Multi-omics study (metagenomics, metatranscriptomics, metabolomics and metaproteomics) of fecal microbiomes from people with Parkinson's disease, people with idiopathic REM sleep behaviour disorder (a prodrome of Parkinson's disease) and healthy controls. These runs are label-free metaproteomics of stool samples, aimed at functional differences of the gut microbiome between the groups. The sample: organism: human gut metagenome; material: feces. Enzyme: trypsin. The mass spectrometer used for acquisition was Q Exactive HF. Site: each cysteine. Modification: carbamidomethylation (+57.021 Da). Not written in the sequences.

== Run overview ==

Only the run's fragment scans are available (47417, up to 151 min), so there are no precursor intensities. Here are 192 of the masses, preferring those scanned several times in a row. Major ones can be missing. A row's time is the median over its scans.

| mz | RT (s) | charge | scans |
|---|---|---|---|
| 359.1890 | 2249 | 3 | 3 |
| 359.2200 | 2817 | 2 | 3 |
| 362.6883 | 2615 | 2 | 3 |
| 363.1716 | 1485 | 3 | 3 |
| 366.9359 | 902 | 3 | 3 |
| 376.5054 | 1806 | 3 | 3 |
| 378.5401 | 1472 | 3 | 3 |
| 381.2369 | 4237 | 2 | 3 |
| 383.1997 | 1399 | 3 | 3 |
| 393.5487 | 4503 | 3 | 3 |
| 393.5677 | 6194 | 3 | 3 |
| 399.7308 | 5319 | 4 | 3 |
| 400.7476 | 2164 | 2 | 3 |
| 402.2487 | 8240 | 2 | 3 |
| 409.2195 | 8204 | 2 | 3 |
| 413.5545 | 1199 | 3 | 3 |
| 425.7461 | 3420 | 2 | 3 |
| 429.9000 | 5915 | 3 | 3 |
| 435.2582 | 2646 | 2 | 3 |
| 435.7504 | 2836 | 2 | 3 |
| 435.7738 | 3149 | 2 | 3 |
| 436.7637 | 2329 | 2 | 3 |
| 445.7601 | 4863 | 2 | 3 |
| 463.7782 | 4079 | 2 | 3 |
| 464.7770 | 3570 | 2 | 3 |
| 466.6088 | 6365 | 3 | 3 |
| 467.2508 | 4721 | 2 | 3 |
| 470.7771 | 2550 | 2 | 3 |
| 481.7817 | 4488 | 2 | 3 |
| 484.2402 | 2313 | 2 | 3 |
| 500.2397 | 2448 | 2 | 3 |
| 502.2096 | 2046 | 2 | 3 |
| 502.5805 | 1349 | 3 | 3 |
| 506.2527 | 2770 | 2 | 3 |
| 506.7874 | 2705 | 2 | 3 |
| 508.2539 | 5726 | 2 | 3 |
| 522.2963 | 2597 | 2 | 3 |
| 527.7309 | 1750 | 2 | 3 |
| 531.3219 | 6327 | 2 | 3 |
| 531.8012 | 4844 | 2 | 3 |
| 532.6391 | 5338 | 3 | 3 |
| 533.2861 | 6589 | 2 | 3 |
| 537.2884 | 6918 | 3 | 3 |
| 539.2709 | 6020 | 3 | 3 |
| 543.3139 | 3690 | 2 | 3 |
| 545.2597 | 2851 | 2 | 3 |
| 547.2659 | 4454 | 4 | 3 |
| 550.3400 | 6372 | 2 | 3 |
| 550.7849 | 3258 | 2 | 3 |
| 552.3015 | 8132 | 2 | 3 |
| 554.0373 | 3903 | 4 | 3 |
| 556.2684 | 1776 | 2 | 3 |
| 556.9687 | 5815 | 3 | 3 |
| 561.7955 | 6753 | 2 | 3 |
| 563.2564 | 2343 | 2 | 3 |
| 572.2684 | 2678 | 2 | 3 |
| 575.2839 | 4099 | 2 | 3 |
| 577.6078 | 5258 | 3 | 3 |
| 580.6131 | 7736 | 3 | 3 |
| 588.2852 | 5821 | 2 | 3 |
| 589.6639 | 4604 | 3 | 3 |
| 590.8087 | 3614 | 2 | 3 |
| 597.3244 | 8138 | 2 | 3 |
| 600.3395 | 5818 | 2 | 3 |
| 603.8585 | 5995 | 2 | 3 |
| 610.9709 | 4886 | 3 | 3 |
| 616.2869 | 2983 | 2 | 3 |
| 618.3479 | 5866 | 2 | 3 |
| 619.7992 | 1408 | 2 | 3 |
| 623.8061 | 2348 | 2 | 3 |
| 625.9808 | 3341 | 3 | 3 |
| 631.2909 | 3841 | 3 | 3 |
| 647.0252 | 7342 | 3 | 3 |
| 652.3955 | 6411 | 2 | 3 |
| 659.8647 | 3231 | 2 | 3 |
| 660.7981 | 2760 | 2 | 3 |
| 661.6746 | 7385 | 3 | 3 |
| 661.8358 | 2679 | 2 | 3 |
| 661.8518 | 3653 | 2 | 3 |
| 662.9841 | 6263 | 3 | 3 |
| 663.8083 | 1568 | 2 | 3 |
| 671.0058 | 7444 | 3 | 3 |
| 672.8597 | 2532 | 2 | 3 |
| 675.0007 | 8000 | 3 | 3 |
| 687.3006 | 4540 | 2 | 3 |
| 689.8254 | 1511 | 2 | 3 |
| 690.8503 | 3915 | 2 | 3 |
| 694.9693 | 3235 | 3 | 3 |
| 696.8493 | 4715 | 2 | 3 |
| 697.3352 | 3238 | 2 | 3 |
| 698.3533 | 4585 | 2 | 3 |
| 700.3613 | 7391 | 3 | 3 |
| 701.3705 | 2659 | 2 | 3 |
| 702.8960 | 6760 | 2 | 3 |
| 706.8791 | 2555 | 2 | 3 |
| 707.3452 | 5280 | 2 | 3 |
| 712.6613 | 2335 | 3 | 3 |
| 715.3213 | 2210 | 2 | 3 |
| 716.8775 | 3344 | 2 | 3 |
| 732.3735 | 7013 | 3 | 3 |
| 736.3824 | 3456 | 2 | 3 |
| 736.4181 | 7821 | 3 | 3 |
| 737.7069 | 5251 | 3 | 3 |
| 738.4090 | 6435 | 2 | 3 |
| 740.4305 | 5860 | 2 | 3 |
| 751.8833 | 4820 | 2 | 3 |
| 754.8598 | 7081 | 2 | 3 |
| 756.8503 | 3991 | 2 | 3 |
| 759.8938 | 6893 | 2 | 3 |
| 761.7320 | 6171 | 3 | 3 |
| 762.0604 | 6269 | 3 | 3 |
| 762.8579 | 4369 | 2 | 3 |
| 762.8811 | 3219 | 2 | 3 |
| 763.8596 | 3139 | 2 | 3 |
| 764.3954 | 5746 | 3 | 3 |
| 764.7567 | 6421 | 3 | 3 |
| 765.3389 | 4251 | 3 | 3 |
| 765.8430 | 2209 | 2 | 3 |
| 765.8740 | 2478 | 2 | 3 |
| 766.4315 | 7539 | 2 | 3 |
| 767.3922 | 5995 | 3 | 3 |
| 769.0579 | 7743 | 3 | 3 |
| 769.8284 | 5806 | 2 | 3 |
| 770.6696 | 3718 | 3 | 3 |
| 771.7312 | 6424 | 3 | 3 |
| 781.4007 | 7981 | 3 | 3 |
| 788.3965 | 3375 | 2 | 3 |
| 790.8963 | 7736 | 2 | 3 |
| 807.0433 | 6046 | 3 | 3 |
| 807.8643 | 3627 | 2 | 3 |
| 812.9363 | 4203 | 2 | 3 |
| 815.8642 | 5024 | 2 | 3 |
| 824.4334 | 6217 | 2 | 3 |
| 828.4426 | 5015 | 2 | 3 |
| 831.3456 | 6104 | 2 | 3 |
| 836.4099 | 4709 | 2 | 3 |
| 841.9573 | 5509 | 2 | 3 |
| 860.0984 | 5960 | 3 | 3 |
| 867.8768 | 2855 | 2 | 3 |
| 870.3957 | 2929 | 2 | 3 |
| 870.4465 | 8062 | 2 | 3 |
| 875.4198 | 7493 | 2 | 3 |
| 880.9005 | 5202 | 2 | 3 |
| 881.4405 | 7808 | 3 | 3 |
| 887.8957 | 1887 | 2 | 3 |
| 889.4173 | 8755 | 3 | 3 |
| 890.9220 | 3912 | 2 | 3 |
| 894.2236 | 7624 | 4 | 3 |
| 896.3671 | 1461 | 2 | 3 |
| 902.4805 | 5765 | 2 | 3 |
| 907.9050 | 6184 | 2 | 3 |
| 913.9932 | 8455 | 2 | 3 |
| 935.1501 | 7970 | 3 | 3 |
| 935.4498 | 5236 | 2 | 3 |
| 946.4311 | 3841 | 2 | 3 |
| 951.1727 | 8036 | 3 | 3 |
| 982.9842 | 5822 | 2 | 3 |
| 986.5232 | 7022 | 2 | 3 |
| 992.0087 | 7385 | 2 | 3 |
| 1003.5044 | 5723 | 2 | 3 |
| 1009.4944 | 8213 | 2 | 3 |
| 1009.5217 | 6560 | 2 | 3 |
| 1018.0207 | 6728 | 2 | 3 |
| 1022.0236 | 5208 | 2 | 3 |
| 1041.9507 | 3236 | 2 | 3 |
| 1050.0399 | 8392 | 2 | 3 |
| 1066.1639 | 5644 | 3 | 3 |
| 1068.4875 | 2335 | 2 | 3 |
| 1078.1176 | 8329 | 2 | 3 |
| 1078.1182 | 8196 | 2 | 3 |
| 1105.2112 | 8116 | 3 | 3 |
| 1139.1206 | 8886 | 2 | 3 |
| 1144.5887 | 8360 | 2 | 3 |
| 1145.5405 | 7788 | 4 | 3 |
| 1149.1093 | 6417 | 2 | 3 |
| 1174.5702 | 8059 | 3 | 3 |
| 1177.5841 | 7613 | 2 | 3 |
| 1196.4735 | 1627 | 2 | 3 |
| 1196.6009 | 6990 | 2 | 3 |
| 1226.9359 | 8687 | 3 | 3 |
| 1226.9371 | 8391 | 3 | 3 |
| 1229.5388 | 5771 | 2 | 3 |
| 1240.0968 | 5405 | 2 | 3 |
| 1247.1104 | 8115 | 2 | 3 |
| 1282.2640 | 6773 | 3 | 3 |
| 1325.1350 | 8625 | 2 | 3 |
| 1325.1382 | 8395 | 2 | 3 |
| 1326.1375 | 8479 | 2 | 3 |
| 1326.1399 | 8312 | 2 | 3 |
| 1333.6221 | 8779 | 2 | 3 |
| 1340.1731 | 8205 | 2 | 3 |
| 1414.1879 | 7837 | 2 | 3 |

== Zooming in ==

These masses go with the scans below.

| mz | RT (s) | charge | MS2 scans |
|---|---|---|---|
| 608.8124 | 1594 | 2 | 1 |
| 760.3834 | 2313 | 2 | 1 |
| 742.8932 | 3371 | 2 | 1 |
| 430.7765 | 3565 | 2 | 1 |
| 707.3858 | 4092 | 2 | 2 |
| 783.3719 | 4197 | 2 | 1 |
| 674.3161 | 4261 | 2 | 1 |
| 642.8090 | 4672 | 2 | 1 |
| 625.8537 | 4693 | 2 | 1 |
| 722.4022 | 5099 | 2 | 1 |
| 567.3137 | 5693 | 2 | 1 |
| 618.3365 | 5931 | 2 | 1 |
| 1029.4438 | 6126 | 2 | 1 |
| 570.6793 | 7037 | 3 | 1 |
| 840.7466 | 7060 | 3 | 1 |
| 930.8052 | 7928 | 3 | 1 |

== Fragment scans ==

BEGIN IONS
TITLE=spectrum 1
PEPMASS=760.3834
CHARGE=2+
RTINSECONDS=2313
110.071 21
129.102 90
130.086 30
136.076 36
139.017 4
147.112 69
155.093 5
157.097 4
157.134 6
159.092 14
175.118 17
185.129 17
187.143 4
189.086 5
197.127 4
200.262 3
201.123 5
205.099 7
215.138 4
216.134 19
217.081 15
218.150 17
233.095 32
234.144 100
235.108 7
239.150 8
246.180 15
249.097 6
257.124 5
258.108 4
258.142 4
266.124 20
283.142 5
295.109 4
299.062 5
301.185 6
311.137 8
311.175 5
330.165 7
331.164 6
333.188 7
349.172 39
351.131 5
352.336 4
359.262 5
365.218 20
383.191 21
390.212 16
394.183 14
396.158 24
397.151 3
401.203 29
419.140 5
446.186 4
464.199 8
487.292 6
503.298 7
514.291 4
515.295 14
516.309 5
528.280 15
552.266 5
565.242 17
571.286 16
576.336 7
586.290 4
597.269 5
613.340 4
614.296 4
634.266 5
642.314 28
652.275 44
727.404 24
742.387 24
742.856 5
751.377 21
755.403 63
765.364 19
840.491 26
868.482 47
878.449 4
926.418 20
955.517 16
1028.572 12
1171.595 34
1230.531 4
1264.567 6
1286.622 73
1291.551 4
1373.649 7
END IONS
Sequences that fit: {"VRGEEAIISTDDSK": "99%"}
Annotation:
147.112  y1 +K
234.144  y2 +S
349.172  y3 +D
464.199  y4 +D
565.242  y5 +T
652.275  y6 +S
765.364  y7 +I
383.191  y7^2
878.449  y8 +I
1264.567  y12
571.286  b5
642.314  b6 +A
755.403  b7 +I
868.482  b8 +I
955.517  b9 +S
1171.595  b11 +TD
586.290  b11^2
1286.622  b12 +D
1373.649  b13 +S
129.102  y1-H2O
130.086  y1-NH3
216.134  y2-H2O
331.164  y3-H2O
446.186  y4-H2O
634.266  y6-H2O
239.150  b2-NH3
727.404  a7
840.491  a8
751.377  p-H2O^2
157.134  int. AI-CO
185.129  int. AI
189.086  int. ST
201.123  int. IS
217.081  int. TD
419.140  int. STDD

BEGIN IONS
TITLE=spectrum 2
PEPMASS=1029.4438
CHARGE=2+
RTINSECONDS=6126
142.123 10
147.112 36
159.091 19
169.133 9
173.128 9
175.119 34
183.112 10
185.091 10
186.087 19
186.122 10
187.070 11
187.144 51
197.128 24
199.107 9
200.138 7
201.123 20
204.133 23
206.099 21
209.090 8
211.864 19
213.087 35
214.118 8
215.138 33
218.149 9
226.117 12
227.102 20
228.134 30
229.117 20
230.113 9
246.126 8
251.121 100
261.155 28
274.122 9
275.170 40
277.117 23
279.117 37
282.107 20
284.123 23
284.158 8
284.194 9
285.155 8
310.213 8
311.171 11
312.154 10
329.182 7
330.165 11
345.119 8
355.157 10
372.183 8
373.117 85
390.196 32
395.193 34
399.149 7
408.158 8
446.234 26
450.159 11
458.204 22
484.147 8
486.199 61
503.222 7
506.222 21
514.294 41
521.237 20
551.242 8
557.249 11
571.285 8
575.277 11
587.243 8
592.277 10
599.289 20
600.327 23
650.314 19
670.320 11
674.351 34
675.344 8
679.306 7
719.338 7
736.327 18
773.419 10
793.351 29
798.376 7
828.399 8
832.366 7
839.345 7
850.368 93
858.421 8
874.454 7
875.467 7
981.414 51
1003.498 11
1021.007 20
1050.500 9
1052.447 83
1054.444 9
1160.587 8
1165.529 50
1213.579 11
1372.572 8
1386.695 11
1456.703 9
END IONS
Sequences that fit: {"MFEPDCIIAMGGGSAMDAGK": "99%"}
Annotation:
147.112  y1 +K
204.133  y2 +G
275.170  y3 +A
390.196  y4 +D
521.237  y5 +M
592.277  y6 +A
679.306  y7 +S
736.327  y8 +G
793.351  y9 +G
850.368  y10 +G
981.414  y11 +M
1052.447  y12 +A
1165.529  y13 +I
279.117  b2 +MF
408.158  b3 +E
186.122  y2-H2O
372.183  y4-H2O
503.222  y5-H2O
832.366  y10-H2O
251.121  a2
373.117  int. PDC
486.199  int. PDCI
670.320  int. PDCIIA

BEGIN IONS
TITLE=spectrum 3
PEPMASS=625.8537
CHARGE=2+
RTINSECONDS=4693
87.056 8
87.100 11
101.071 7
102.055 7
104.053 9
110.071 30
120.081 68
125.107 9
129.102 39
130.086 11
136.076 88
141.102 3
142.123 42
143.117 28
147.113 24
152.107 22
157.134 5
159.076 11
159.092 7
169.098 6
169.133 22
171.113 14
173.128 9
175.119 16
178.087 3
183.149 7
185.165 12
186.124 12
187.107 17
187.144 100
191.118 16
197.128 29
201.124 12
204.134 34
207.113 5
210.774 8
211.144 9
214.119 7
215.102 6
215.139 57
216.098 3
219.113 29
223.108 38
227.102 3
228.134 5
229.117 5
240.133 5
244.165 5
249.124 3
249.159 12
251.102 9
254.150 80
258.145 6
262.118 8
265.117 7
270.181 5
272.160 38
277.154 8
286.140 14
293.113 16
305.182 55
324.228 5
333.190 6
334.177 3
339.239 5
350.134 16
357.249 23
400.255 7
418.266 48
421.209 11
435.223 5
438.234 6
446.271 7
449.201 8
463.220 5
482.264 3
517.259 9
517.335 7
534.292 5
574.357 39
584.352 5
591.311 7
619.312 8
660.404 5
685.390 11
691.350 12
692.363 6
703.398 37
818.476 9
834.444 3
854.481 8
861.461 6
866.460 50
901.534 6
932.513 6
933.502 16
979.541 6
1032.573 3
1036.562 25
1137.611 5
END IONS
Sequences that fit: {"LTGLYEGVLTGK": "99%"}
Annotation:
147.113  y1 +K
204.134  y2 +G
305.182  y3 +T
418.266  y4 +L
517.335  y5 +V
574.357  y6 +G
703.398  y7 +E
866.460  y8 +Y
979.541  y9 +L
1036.562  y10 +G
1137.611  y11 +T
215.139  b2 +LT
272.160  b3 +G
129.102  y1-H2O
130.086  y1-NH3
186.124  y2-H2O
187.107  y2-NH3
400.255  y4-H2O
685.390  y7-H2O
197.128  b2-H2O
254.150  b3-H2O
187.144  a2
244.165  a3
143.117  int. GL-CO
159.076  int. TG
171.113  int. GL
249.159  int. LY-CO
265.117  int. YE-CO
270.181  int. GVL
277.154  int. LY
286.140  int. EGV
293.113  int. YE
334.177  int. GLY
350.134  int. YEG
435.223  int. TGLY
449.201  int. YEGV
463.220  int. GLYE
102.055  immonium E
136.076  immonium Y

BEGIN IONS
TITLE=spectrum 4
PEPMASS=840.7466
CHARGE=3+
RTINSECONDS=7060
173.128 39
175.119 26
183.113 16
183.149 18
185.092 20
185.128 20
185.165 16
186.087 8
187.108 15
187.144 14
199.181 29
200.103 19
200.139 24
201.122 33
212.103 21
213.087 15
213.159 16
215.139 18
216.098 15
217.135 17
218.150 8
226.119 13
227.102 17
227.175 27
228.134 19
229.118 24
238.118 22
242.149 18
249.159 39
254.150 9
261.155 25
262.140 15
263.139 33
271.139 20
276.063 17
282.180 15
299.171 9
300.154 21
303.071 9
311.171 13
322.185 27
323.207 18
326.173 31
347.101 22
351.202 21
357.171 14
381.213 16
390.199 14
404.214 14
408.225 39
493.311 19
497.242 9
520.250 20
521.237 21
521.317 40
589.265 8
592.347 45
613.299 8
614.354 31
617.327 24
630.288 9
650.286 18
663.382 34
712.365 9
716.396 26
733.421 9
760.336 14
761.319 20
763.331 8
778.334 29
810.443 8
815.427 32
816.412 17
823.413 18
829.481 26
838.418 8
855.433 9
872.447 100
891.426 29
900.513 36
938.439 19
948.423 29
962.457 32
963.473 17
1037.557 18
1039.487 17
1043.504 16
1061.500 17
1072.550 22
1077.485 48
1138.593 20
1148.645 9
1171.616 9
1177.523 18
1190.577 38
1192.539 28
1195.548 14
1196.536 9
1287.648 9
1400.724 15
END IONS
Sequences that fit: {"GAAAMTEFGPDWIVSIGGGSPIDAAK at M+2": "90%"}
Annotation:
218.150  y2 +AK
404.214  y4 +DA
614.354  y6 +PI
351.202  y7^2 +S
815.427  y9 +GG
872.447  y10 +G
1072.550  y12 +SI
1171.616  y13 +V
200.103  b3 +GAA
271.139  b4 +A
200.139  y2-H2O
201.122  y2-NH3
299.171  y6-NH3^2
855.433  y10-NH3
761.319  b8-H2O

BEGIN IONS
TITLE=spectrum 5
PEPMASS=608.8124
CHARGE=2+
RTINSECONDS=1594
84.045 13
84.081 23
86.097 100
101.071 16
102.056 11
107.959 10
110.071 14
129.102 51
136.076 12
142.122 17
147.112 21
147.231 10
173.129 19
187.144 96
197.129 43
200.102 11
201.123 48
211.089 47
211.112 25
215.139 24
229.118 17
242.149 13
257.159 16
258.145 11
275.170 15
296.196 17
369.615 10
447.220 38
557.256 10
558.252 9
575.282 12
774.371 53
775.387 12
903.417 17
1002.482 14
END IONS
Sequences that fit: {"LTVEAQQGDQK": "99%"}
Annotation:
147.112  y1 +K
275.170  y2 +Q
447.220  y4 +GD
575.282  y5 +Q
774.371  y7 +AQ
903.417  y8 +E
1002.482  y9 +V
215.139  b2 +LT
129.102  y1-H2O
257.159  y2-H2O
258.145  y2-NH3
558.252  y5-NH3
197.129  b2-H2O
296.196  b3-H2O
187.144  a2
173.129  int. TV-CO
200.102  int. AQ
201.123  int. TV
229.118  int. VE
84.045  immonium E-H2O
84.081  immonium K-NH3
86.097  immonium L/I
101.071  immonium Q
102.056  immonium E

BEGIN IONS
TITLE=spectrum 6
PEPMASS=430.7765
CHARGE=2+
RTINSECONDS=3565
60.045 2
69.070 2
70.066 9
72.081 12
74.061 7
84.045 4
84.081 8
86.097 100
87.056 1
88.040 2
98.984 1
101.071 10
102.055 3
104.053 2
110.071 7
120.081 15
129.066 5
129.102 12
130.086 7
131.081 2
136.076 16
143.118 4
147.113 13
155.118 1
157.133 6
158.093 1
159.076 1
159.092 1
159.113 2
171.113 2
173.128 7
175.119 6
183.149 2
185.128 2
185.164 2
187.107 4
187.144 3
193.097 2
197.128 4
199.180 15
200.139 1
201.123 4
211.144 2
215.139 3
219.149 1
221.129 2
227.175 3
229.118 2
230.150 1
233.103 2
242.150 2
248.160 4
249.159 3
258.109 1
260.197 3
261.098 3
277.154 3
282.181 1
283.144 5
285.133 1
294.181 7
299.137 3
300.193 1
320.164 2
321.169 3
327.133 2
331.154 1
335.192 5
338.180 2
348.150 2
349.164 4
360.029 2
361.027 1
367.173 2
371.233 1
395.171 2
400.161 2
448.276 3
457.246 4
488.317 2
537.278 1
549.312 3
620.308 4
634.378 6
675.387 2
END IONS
Sequences that fit: {"LLSVLSTK": "95%"}
Annotation:
147.113  y1 +K
248.160  y2 +T
335.192  y3 +S
448.276  y4 +L
634.378  y6 +SV
227.175  b2 +LL
129.102  y1-H2O
130.086  y1-NH3
230.150  y2-H2O
199.180  a2
159.113  int. SV-CO
173.128  int. LS-CO
187.107  int. SV
201.123  int. LS
282.181  int. LSV-H2O
300.193  int. LSV
60.045  immonium S
72.081  immonium V
74.061  immonium T
84.081  immonium K-NH3
86.097  immonium L/I

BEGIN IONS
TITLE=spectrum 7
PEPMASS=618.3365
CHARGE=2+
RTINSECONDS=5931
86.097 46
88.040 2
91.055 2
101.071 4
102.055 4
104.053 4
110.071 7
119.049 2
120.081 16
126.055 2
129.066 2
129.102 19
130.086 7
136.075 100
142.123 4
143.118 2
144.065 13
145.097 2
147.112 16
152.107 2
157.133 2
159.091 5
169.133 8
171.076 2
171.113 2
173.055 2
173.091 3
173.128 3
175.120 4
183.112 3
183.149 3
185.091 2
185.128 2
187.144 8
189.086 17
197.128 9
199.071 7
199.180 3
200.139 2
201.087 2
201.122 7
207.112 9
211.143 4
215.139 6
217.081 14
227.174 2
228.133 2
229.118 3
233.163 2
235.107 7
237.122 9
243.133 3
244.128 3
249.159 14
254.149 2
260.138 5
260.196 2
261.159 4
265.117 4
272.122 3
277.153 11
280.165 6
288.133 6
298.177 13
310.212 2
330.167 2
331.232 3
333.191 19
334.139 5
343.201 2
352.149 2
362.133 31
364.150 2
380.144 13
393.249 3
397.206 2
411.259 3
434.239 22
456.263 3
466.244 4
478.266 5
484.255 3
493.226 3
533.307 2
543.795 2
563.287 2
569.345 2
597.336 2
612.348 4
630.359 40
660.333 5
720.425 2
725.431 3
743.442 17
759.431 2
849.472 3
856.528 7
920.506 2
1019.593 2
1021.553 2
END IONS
Sequences that fit: {"DTYLLPVTWK": "99%"}
Annotation:
147.112  y1 +K
333.191  y2 +W
434.239  y3 +T
533.307  y4 +V
630.359  y5 +P
743.442  y6 +L
856.528  y7 +L
1019.593  y8 +Y
217.081  b2 +DT
380.144  b3 +Y
493.226  b4 +L
129.102  y1-H2O
130.086  y1-NH3
612.348  y5-H2O
725.431  y6-H2O
199.071  b2-H2O
362.133  b3-H2O
88.040  a1
189.086  a2
352.149  a3
169.133  int. PV-CO
173.128  int. VT-CO
183.112  int. VT-H2O
183.149  int. LP-CO
197.128  int. PV
199.180  int. LL-CO
201.122  int. VT
211.143  int. LP
227.174  int. LL
237.122  int. TY-CO
249.159  int. YL-CO
260.138  int. TW-CO
265.117  int. TY
277.153  int. YL
280.165  int. PVT-H2O
288.133  int. TW
298.177  int. PVT
310.212  int. LPV
411.259  int. LPVT
484.255  int. PVTW
86.097  immonium L/I
136.075  immonium Y
159.091  immonium W

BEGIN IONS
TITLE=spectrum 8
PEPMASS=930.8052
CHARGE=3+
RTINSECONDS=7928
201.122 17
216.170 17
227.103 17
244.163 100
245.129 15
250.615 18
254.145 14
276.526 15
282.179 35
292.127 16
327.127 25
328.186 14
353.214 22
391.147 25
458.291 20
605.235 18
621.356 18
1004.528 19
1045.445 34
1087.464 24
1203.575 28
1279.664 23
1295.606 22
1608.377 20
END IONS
Sequences that fit: {"MVCVDPNDIPAIAIVDAELMYTLPK at M+2": "90%"}
Annotation:
244.163  y2 +PK
458.291  y4 +TL
621.356  y5 +Y
1279.664  y11
391.147  b3 +MVC
605.235  b5 +VD
282.179  int. IPA
327.127  int. DPN
328.186  int. IVD
353.214  int. PAIA

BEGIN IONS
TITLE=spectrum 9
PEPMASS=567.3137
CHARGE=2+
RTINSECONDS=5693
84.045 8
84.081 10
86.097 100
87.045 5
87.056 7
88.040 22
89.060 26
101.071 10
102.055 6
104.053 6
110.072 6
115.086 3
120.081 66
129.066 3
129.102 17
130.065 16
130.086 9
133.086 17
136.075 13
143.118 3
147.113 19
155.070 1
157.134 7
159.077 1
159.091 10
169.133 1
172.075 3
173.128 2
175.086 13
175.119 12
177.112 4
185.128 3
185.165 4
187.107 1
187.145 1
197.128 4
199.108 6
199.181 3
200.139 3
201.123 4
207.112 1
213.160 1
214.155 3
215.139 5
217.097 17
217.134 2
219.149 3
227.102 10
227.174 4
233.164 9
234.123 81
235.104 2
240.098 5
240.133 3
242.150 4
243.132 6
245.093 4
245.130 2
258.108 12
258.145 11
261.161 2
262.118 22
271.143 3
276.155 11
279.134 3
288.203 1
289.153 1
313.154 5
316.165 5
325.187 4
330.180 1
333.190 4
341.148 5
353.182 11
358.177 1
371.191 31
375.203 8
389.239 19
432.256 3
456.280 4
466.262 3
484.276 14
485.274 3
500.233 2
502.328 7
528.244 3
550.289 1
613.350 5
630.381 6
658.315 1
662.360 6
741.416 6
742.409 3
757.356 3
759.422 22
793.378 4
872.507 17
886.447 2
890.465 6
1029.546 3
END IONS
Sequences that fit: {"NFIEQIIEK": "99%"}
Annotation:
147.113  y1 +K
276.155  y2 +E
389.239  y3 +I
502.328  y4 +I
630.381  y5 +Q
759.422  y6 +E
872.507  y7 +I
262.118  b2 +NF
375.203  b3 +I
129.102  y1-H2O
130.086  y1-NH3
258.145  y2-H2O
613.350  y5-NH3
741.416  y6-H2O
245.093  b2-NH3
358.177  b3-NH3
87.056  a1
234.123  a2
199.181  int. II-CO
214.155  int. QI-CO
215.139  int. IE-CO
227.174  int. II
233.164  int. FI-CO
240.098  int. EQ-H2O
242.150  int. QI
243.132  int. IE
258.108  int. EQ
261.161  int. FI
353.182  int. IEQ-H2O
371.191  int. IEQ
484.276  int. IEQI
84.045  immonium E-H2O
84.081  immonium K-NH3
86.097  immonium L/I
101.071  immonium Q
102.055  immonium E
120.081  immonium F

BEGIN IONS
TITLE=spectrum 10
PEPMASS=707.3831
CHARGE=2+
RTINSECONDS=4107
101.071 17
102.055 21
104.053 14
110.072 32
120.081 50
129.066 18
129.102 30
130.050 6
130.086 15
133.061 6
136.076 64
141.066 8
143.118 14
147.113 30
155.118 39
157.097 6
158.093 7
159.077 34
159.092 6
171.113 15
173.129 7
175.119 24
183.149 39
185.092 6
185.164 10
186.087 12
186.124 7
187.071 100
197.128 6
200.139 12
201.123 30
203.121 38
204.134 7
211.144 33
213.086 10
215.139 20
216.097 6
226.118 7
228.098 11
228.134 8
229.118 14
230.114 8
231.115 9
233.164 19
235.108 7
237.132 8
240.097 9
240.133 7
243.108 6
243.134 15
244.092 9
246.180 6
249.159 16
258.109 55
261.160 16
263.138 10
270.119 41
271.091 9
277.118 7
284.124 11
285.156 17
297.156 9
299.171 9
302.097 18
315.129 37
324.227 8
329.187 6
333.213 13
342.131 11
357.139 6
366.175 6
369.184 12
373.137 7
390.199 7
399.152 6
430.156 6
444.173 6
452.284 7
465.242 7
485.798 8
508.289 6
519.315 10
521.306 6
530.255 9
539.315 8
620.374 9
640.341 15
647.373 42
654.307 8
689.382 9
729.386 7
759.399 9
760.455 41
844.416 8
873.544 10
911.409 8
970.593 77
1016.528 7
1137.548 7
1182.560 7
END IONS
Sequences that fit: {"DAAGEPIIGASVSVK": "99%"}
Annotation:
147.113  y1 +K
246.180  y2 +V
333.213  y3 +S
519.315  y5 +SV
647.373  y7 +GA
760.455  y8 +I
873.544  y9 +I
970.593  y10 +P
485.798  y10^2
187.071  b2 +DA
258.109  b3 +A
315.129  b4 +G
444.173  b5 +E
654.307  b7 +PI
129.102  y1-H2O
130.086  y1-NH3
240.097  b3-H2O
159.077  a2
230.114  a3
216.097  int. GAS
284.124  int. GEP
324.227  int. PII
452.284  int. PIIGA
539.315  int. PIIGAS
102.055  immonium E

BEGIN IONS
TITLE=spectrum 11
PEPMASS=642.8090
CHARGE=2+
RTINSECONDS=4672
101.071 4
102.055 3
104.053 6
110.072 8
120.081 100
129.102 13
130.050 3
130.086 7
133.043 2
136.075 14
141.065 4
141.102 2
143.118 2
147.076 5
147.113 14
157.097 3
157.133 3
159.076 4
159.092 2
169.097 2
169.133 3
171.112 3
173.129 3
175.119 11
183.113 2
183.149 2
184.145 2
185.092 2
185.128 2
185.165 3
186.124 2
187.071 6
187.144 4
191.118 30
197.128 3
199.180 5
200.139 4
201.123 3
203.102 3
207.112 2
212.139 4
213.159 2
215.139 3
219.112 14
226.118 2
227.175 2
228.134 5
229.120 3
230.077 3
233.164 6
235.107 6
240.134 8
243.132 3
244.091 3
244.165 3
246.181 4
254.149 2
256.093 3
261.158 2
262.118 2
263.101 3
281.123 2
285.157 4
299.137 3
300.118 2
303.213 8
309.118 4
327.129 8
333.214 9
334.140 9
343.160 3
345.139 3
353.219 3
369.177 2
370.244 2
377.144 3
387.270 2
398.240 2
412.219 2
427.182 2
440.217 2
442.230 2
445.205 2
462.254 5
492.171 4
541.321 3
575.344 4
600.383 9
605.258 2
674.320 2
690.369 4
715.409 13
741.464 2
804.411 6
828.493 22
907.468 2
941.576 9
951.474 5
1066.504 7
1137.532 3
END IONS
Sequences that fit: {"FADFNDLESVK": "99%"}
Annotation:
147.113  y1 +K
246.181  y2 +V
333.214  y3 +S
462.254  y4 +E
575.344  y5 +L
690.369  y6 +D
804.411  y7 +N
951.474  y8 +F
1066.504  y9 +D
1137.532  y10 +A
219.112  b2 +FA
334.140  b3 +D
129.102  y1-H2O
130.086  y1-NH3
191.118  a2
343.160  int. NDL
377.144  int. DFN
492.171  int. DFND
102.055  immonium E
120.081  immonium F

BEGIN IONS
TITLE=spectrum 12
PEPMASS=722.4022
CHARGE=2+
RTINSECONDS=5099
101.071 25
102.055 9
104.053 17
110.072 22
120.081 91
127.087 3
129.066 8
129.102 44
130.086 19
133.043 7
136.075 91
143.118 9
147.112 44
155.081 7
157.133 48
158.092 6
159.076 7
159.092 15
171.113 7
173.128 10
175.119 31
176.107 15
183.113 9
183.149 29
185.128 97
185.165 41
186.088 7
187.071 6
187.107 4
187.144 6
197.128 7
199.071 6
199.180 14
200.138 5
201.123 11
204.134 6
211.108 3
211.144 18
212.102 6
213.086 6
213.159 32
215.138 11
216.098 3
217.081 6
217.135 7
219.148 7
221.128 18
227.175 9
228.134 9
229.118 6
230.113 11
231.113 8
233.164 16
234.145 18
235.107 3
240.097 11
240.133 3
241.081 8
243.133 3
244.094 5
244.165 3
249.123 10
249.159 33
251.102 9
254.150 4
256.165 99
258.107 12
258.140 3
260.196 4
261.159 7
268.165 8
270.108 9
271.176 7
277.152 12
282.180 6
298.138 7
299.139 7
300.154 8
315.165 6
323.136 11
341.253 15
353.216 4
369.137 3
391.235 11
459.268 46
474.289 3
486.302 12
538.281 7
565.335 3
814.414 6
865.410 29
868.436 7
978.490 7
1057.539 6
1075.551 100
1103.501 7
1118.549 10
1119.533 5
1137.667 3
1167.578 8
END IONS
Sequences that fit: {"IAAIPIGYADGLNR": "99%"}
Annotation:
175.119  y1 +R
459.268  y4 +GLN
865.410  y8
978.490  y9 +I
1075.551  y10 +P
538.281  y10^2
185.128  b2 +IA
256.165  b3 +A
158.092  y1-NH3
1057.539  y10-H2O
157.133  a2
244.094  int. ADG
268.165  int. PIG
282.180  int. AIP
353.216  int. AAIP
136.075  immonium Y

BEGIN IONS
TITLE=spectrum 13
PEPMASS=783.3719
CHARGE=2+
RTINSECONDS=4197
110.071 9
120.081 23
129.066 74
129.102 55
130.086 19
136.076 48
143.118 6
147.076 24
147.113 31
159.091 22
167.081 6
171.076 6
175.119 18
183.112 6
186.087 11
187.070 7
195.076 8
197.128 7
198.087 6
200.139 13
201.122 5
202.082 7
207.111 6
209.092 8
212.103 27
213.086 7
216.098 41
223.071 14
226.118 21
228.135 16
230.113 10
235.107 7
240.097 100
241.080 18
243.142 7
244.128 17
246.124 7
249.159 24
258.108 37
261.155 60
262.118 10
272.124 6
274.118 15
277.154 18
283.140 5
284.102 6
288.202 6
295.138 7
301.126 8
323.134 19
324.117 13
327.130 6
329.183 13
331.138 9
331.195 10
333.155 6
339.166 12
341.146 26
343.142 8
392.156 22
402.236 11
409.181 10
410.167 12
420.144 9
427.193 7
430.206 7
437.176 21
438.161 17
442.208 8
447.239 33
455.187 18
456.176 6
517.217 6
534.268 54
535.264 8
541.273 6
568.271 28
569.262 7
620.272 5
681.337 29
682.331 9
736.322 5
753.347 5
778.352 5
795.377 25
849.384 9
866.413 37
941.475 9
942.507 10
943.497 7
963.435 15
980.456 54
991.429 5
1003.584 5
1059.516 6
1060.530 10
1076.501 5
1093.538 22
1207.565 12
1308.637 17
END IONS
Sequences that fit: {"EQTNLNANFSWNK": "99%"}
Annotation:
147.113  y1 +K
261.155  y2 +N
447.239  y3 +W
534.268  y4 +S
681.337  y5 +F
795.377  y6 +N
866.413  y7 +A
980.456  y8 +N
1093.538  y9 +L
1308.637  y11 +TN
258.108  b2 +EQ
129.102  y1-H2O
130.086  y1-NH3
244.128  y2-NH3
430.206  y3-NH3
778.352  y6-NH3
849.384  y7-NH3
963.435  y8-NH3
240.097  b2-H2O
241.080  b2-NH3
341.146  b3-H2O
455.187  b4-H2O
456.176  b4-NH3
568.271  b5-H2O
569.262  b5-NH3
753.347  b7-H2O
230.113  a2
186.087  int. NA
198.087  int. TN-H2O
200.139  int. NL-CO
207.111  int. FS-CO
216.098  int. TN
228.135  int. NL
235.107  int. FS
246.124  int. SW-CO
262.118  int. NF
274.118  int. SW
329.183  int. TNL
333.155  int. ANF
120.081  immonium F
159.091  immonium W

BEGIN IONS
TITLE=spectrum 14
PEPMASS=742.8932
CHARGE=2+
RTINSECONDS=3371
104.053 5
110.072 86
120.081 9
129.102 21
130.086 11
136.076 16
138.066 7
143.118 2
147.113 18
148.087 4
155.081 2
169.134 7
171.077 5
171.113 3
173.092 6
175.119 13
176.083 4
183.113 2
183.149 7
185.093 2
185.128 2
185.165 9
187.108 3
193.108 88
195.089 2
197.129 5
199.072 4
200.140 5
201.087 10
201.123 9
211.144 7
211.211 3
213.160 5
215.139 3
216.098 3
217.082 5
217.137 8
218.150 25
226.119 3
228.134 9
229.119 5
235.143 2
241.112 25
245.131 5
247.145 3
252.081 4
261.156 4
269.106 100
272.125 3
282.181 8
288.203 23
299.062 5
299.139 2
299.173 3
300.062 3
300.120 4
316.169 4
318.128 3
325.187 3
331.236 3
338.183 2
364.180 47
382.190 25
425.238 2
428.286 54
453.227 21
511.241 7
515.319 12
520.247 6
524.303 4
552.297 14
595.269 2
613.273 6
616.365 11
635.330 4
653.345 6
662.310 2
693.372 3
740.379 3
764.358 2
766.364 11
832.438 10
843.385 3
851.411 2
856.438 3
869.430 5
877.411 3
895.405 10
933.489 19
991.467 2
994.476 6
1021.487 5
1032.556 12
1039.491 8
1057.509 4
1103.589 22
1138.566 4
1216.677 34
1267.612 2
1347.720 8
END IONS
Sequences that fit: {"HMIAVTSETSPLAK": "50%", "HMLAVTSETSPLAK": "50%"}
I/L variants: identical fragment masses.
Annotation, assuming the first:
147.113  y1 +K
218.150  y2 +A
331.236  y3 +L
428.286  y4 +P
515.319  y5 +S
616.365  y6 +T
832.438  y8 +SE
933.489  y9 +T
1032.556  y10 +V
1103.589  y11 +A
1216.677  y12 +I
1347.720  y13 +M
269.106  b2 +HM
382.190  b3 +I
453.227  b4 +A
552.297  b5 +V
653.345  b6 +T
740.379  b7 +S
129.102  y1-H2O
130.086  y1-NH3
200.140  y2-H2O
201.123  y2-NH3
364.180  b3-H2O
635.330  b6-H2O
851.411  b8-H2O
1039.491  b10-H2O
520.247  b10-H2O^2
241.112  a2
524.303  a5
143.118  int. AV-CO
171.113  int. AV
183.149  int. PL-CO
185.093  int. SP
185.128  int. IA
199.072  int. SE-H2O
211.144  int. PL
217.082  int. SE
217.137  int. MI-CO
245.131  int. MI
282.181  int. PLA
300.120  int. TSE-H2O
316.169  int. MIA
318.128  int. TSE
104.053  immonium M
110.072  immonium H

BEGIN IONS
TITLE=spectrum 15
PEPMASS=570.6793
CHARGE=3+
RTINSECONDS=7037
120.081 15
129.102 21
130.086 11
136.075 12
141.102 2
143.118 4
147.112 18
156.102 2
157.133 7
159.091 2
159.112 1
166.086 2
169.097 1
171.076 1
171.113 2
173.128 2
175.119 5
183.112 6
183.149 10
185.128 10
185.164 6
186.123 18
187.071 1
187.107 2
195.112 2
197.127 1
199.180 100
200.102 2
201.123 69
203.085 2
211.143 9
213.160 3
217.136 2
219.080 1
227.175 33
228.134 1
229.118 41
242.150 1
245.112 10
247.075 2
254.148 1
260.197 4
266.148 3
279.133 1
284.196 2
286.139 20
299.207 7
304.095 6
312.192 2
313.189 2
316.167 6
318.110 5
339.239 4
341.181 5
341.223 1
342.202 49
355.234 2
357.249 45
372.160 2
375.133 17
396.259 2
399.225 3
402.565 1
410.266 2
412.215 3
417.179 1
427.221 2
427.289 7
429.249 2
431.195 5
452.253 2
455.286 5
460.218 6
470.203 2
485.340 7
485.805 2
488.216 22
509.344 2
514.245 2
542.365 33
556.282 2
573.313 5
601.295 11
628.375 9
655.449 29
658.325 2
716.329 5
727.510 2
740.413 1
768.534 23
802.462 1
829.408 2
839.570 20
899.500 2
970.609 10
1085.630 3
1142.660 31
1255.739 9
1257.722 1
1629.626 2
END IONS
Sequences that fit: {"LLDIIGDMALIGKPIK": "99%"}
Annotation:
147.112  y1 +K
260.197  y2 +I
357.249  y3 +P
485.340  y4 +K
542.365  y5 +G
655.449  y6 +I
768.534  y7 +L
839.570  y8 +A
970.609  y9 +M
485.805  y9^2
1085.630  y10 +D
1142.660  y11 +G
1255.739  y12 +I
628.375  y12^2
227.175  b2 +LL
342.202  b3 +D
455.286  b4 +I
740.413  b7 +IGD
129.102  y1-H2O
130.086  y1-NH3
339.239  y3-H2O
199.180  a2
427.289  a4
143.118  int. IG-CO
157.133  int. AL-CO
171.113  int. IG
183.149  int. PI-CO
185.128  int. AL
186.123  int. GK
201.123  int. LD-CO
203.085  int. MA
211.143  int. PI
219.080  int. DM-CO
229.118  int. LD
247.075  int. DM
284.196  int. IIG
286.139  int. IGD
299.207  int. IGK
304.095  int. GDM
316.167  int. MAL
318.110  int. DMA
355.234  int. ALIG
375.133  int. GDMA
396.259  int. IGKP
399.225  int. DIIG
417.179  int. IGDM
429.249  int. MALI
431.195  int. DMAL

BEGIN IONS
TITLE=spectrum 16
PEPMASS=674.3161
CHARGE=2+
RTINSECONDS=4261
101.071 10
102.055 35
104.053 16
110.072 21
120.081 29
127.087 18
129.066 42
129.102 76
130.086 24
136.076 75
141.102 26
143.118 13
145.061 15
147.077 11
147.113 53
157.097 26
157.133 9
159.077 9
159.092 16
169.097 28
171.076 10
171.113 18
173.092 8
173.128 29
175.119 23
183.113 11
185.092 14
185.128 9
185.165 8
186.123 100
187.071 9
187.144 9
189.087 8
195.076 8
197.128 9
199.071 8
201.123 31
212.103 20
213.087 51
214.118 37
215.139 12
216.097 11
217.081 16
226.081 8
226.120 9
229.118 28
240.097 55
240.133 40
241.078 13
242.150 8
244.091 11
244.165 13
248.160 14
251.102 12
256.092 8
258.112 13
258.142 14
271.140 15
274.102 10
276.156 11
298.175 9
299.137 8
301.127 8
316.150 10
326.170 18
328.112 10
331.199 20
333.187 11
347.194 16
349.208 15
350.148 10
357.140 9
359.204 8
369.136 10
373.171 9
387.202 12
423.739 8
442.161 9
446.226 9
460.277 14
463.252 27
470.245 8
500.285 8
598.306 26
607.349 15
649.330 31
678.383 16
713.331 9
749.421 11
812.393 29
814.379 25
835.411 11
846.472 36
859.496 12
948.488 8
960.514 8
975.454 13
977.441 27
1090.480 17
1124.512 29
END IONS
Sequences that fit: {"GSLDYYWNTTK": "99%"}
Annotation:
147.113  y1 +K
248.160  y2 +T
349.208  y3 +T
463.252  y4 +N
649.330  y5 +W
812.393  y6 +Y
975.454  y7 +Y
1090.480  y8 +D
145.061  b2 +GS
258.142  b3 +L
373.171  b4 +D
129.102  y1-H2O
130.086  y1-NH3
331.199  y3-H2O
446.226  y4-NH3
240.133  b3-H2O
316.150  int. SLD
442.161  int. DYY
136.076  immonium Y
159.092  immonium W

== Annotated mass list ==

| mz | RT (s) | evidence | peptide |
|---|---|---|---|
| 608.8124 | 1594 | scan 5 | LTVEAQQGDQK |
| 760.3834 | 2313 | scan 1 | VRGEEAIISTDDSK |
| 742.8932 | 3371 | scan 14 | HMIAVTSETSPLAK (I or L uncertain) |
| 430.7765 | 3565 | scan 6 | LLSVLSTK |
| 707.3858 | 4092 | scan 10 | DAAGEPIIGASVSVK |
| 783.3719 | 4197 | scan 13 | EQTNLNANFSWNK |
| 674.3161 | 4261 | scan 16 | GSLDYYWNTTK |
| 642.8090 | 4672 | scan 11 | FADFNDLESVK |
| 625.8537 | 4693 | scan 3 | LTGLYEGVLTGK |
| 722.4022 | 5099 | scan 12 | IAAIPIGYADGLNR |
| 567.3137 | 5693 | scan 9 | NFIEQIIEK |
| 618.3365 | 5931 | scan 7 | DTYLLPVTWK |
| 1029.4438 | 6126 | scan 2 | MFEPDCIIAMGGGSAMDAGK |
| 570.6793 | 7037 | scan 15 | LLDIIGDMALIGKPIK |
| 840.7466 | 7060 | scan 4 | GAAAMTEFGPDWIVSIGGGSPIDAAK at M+2 |
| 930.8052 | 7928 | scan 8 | MVCVDPNDIPAIAIVDAELMYTLPK at M+2 |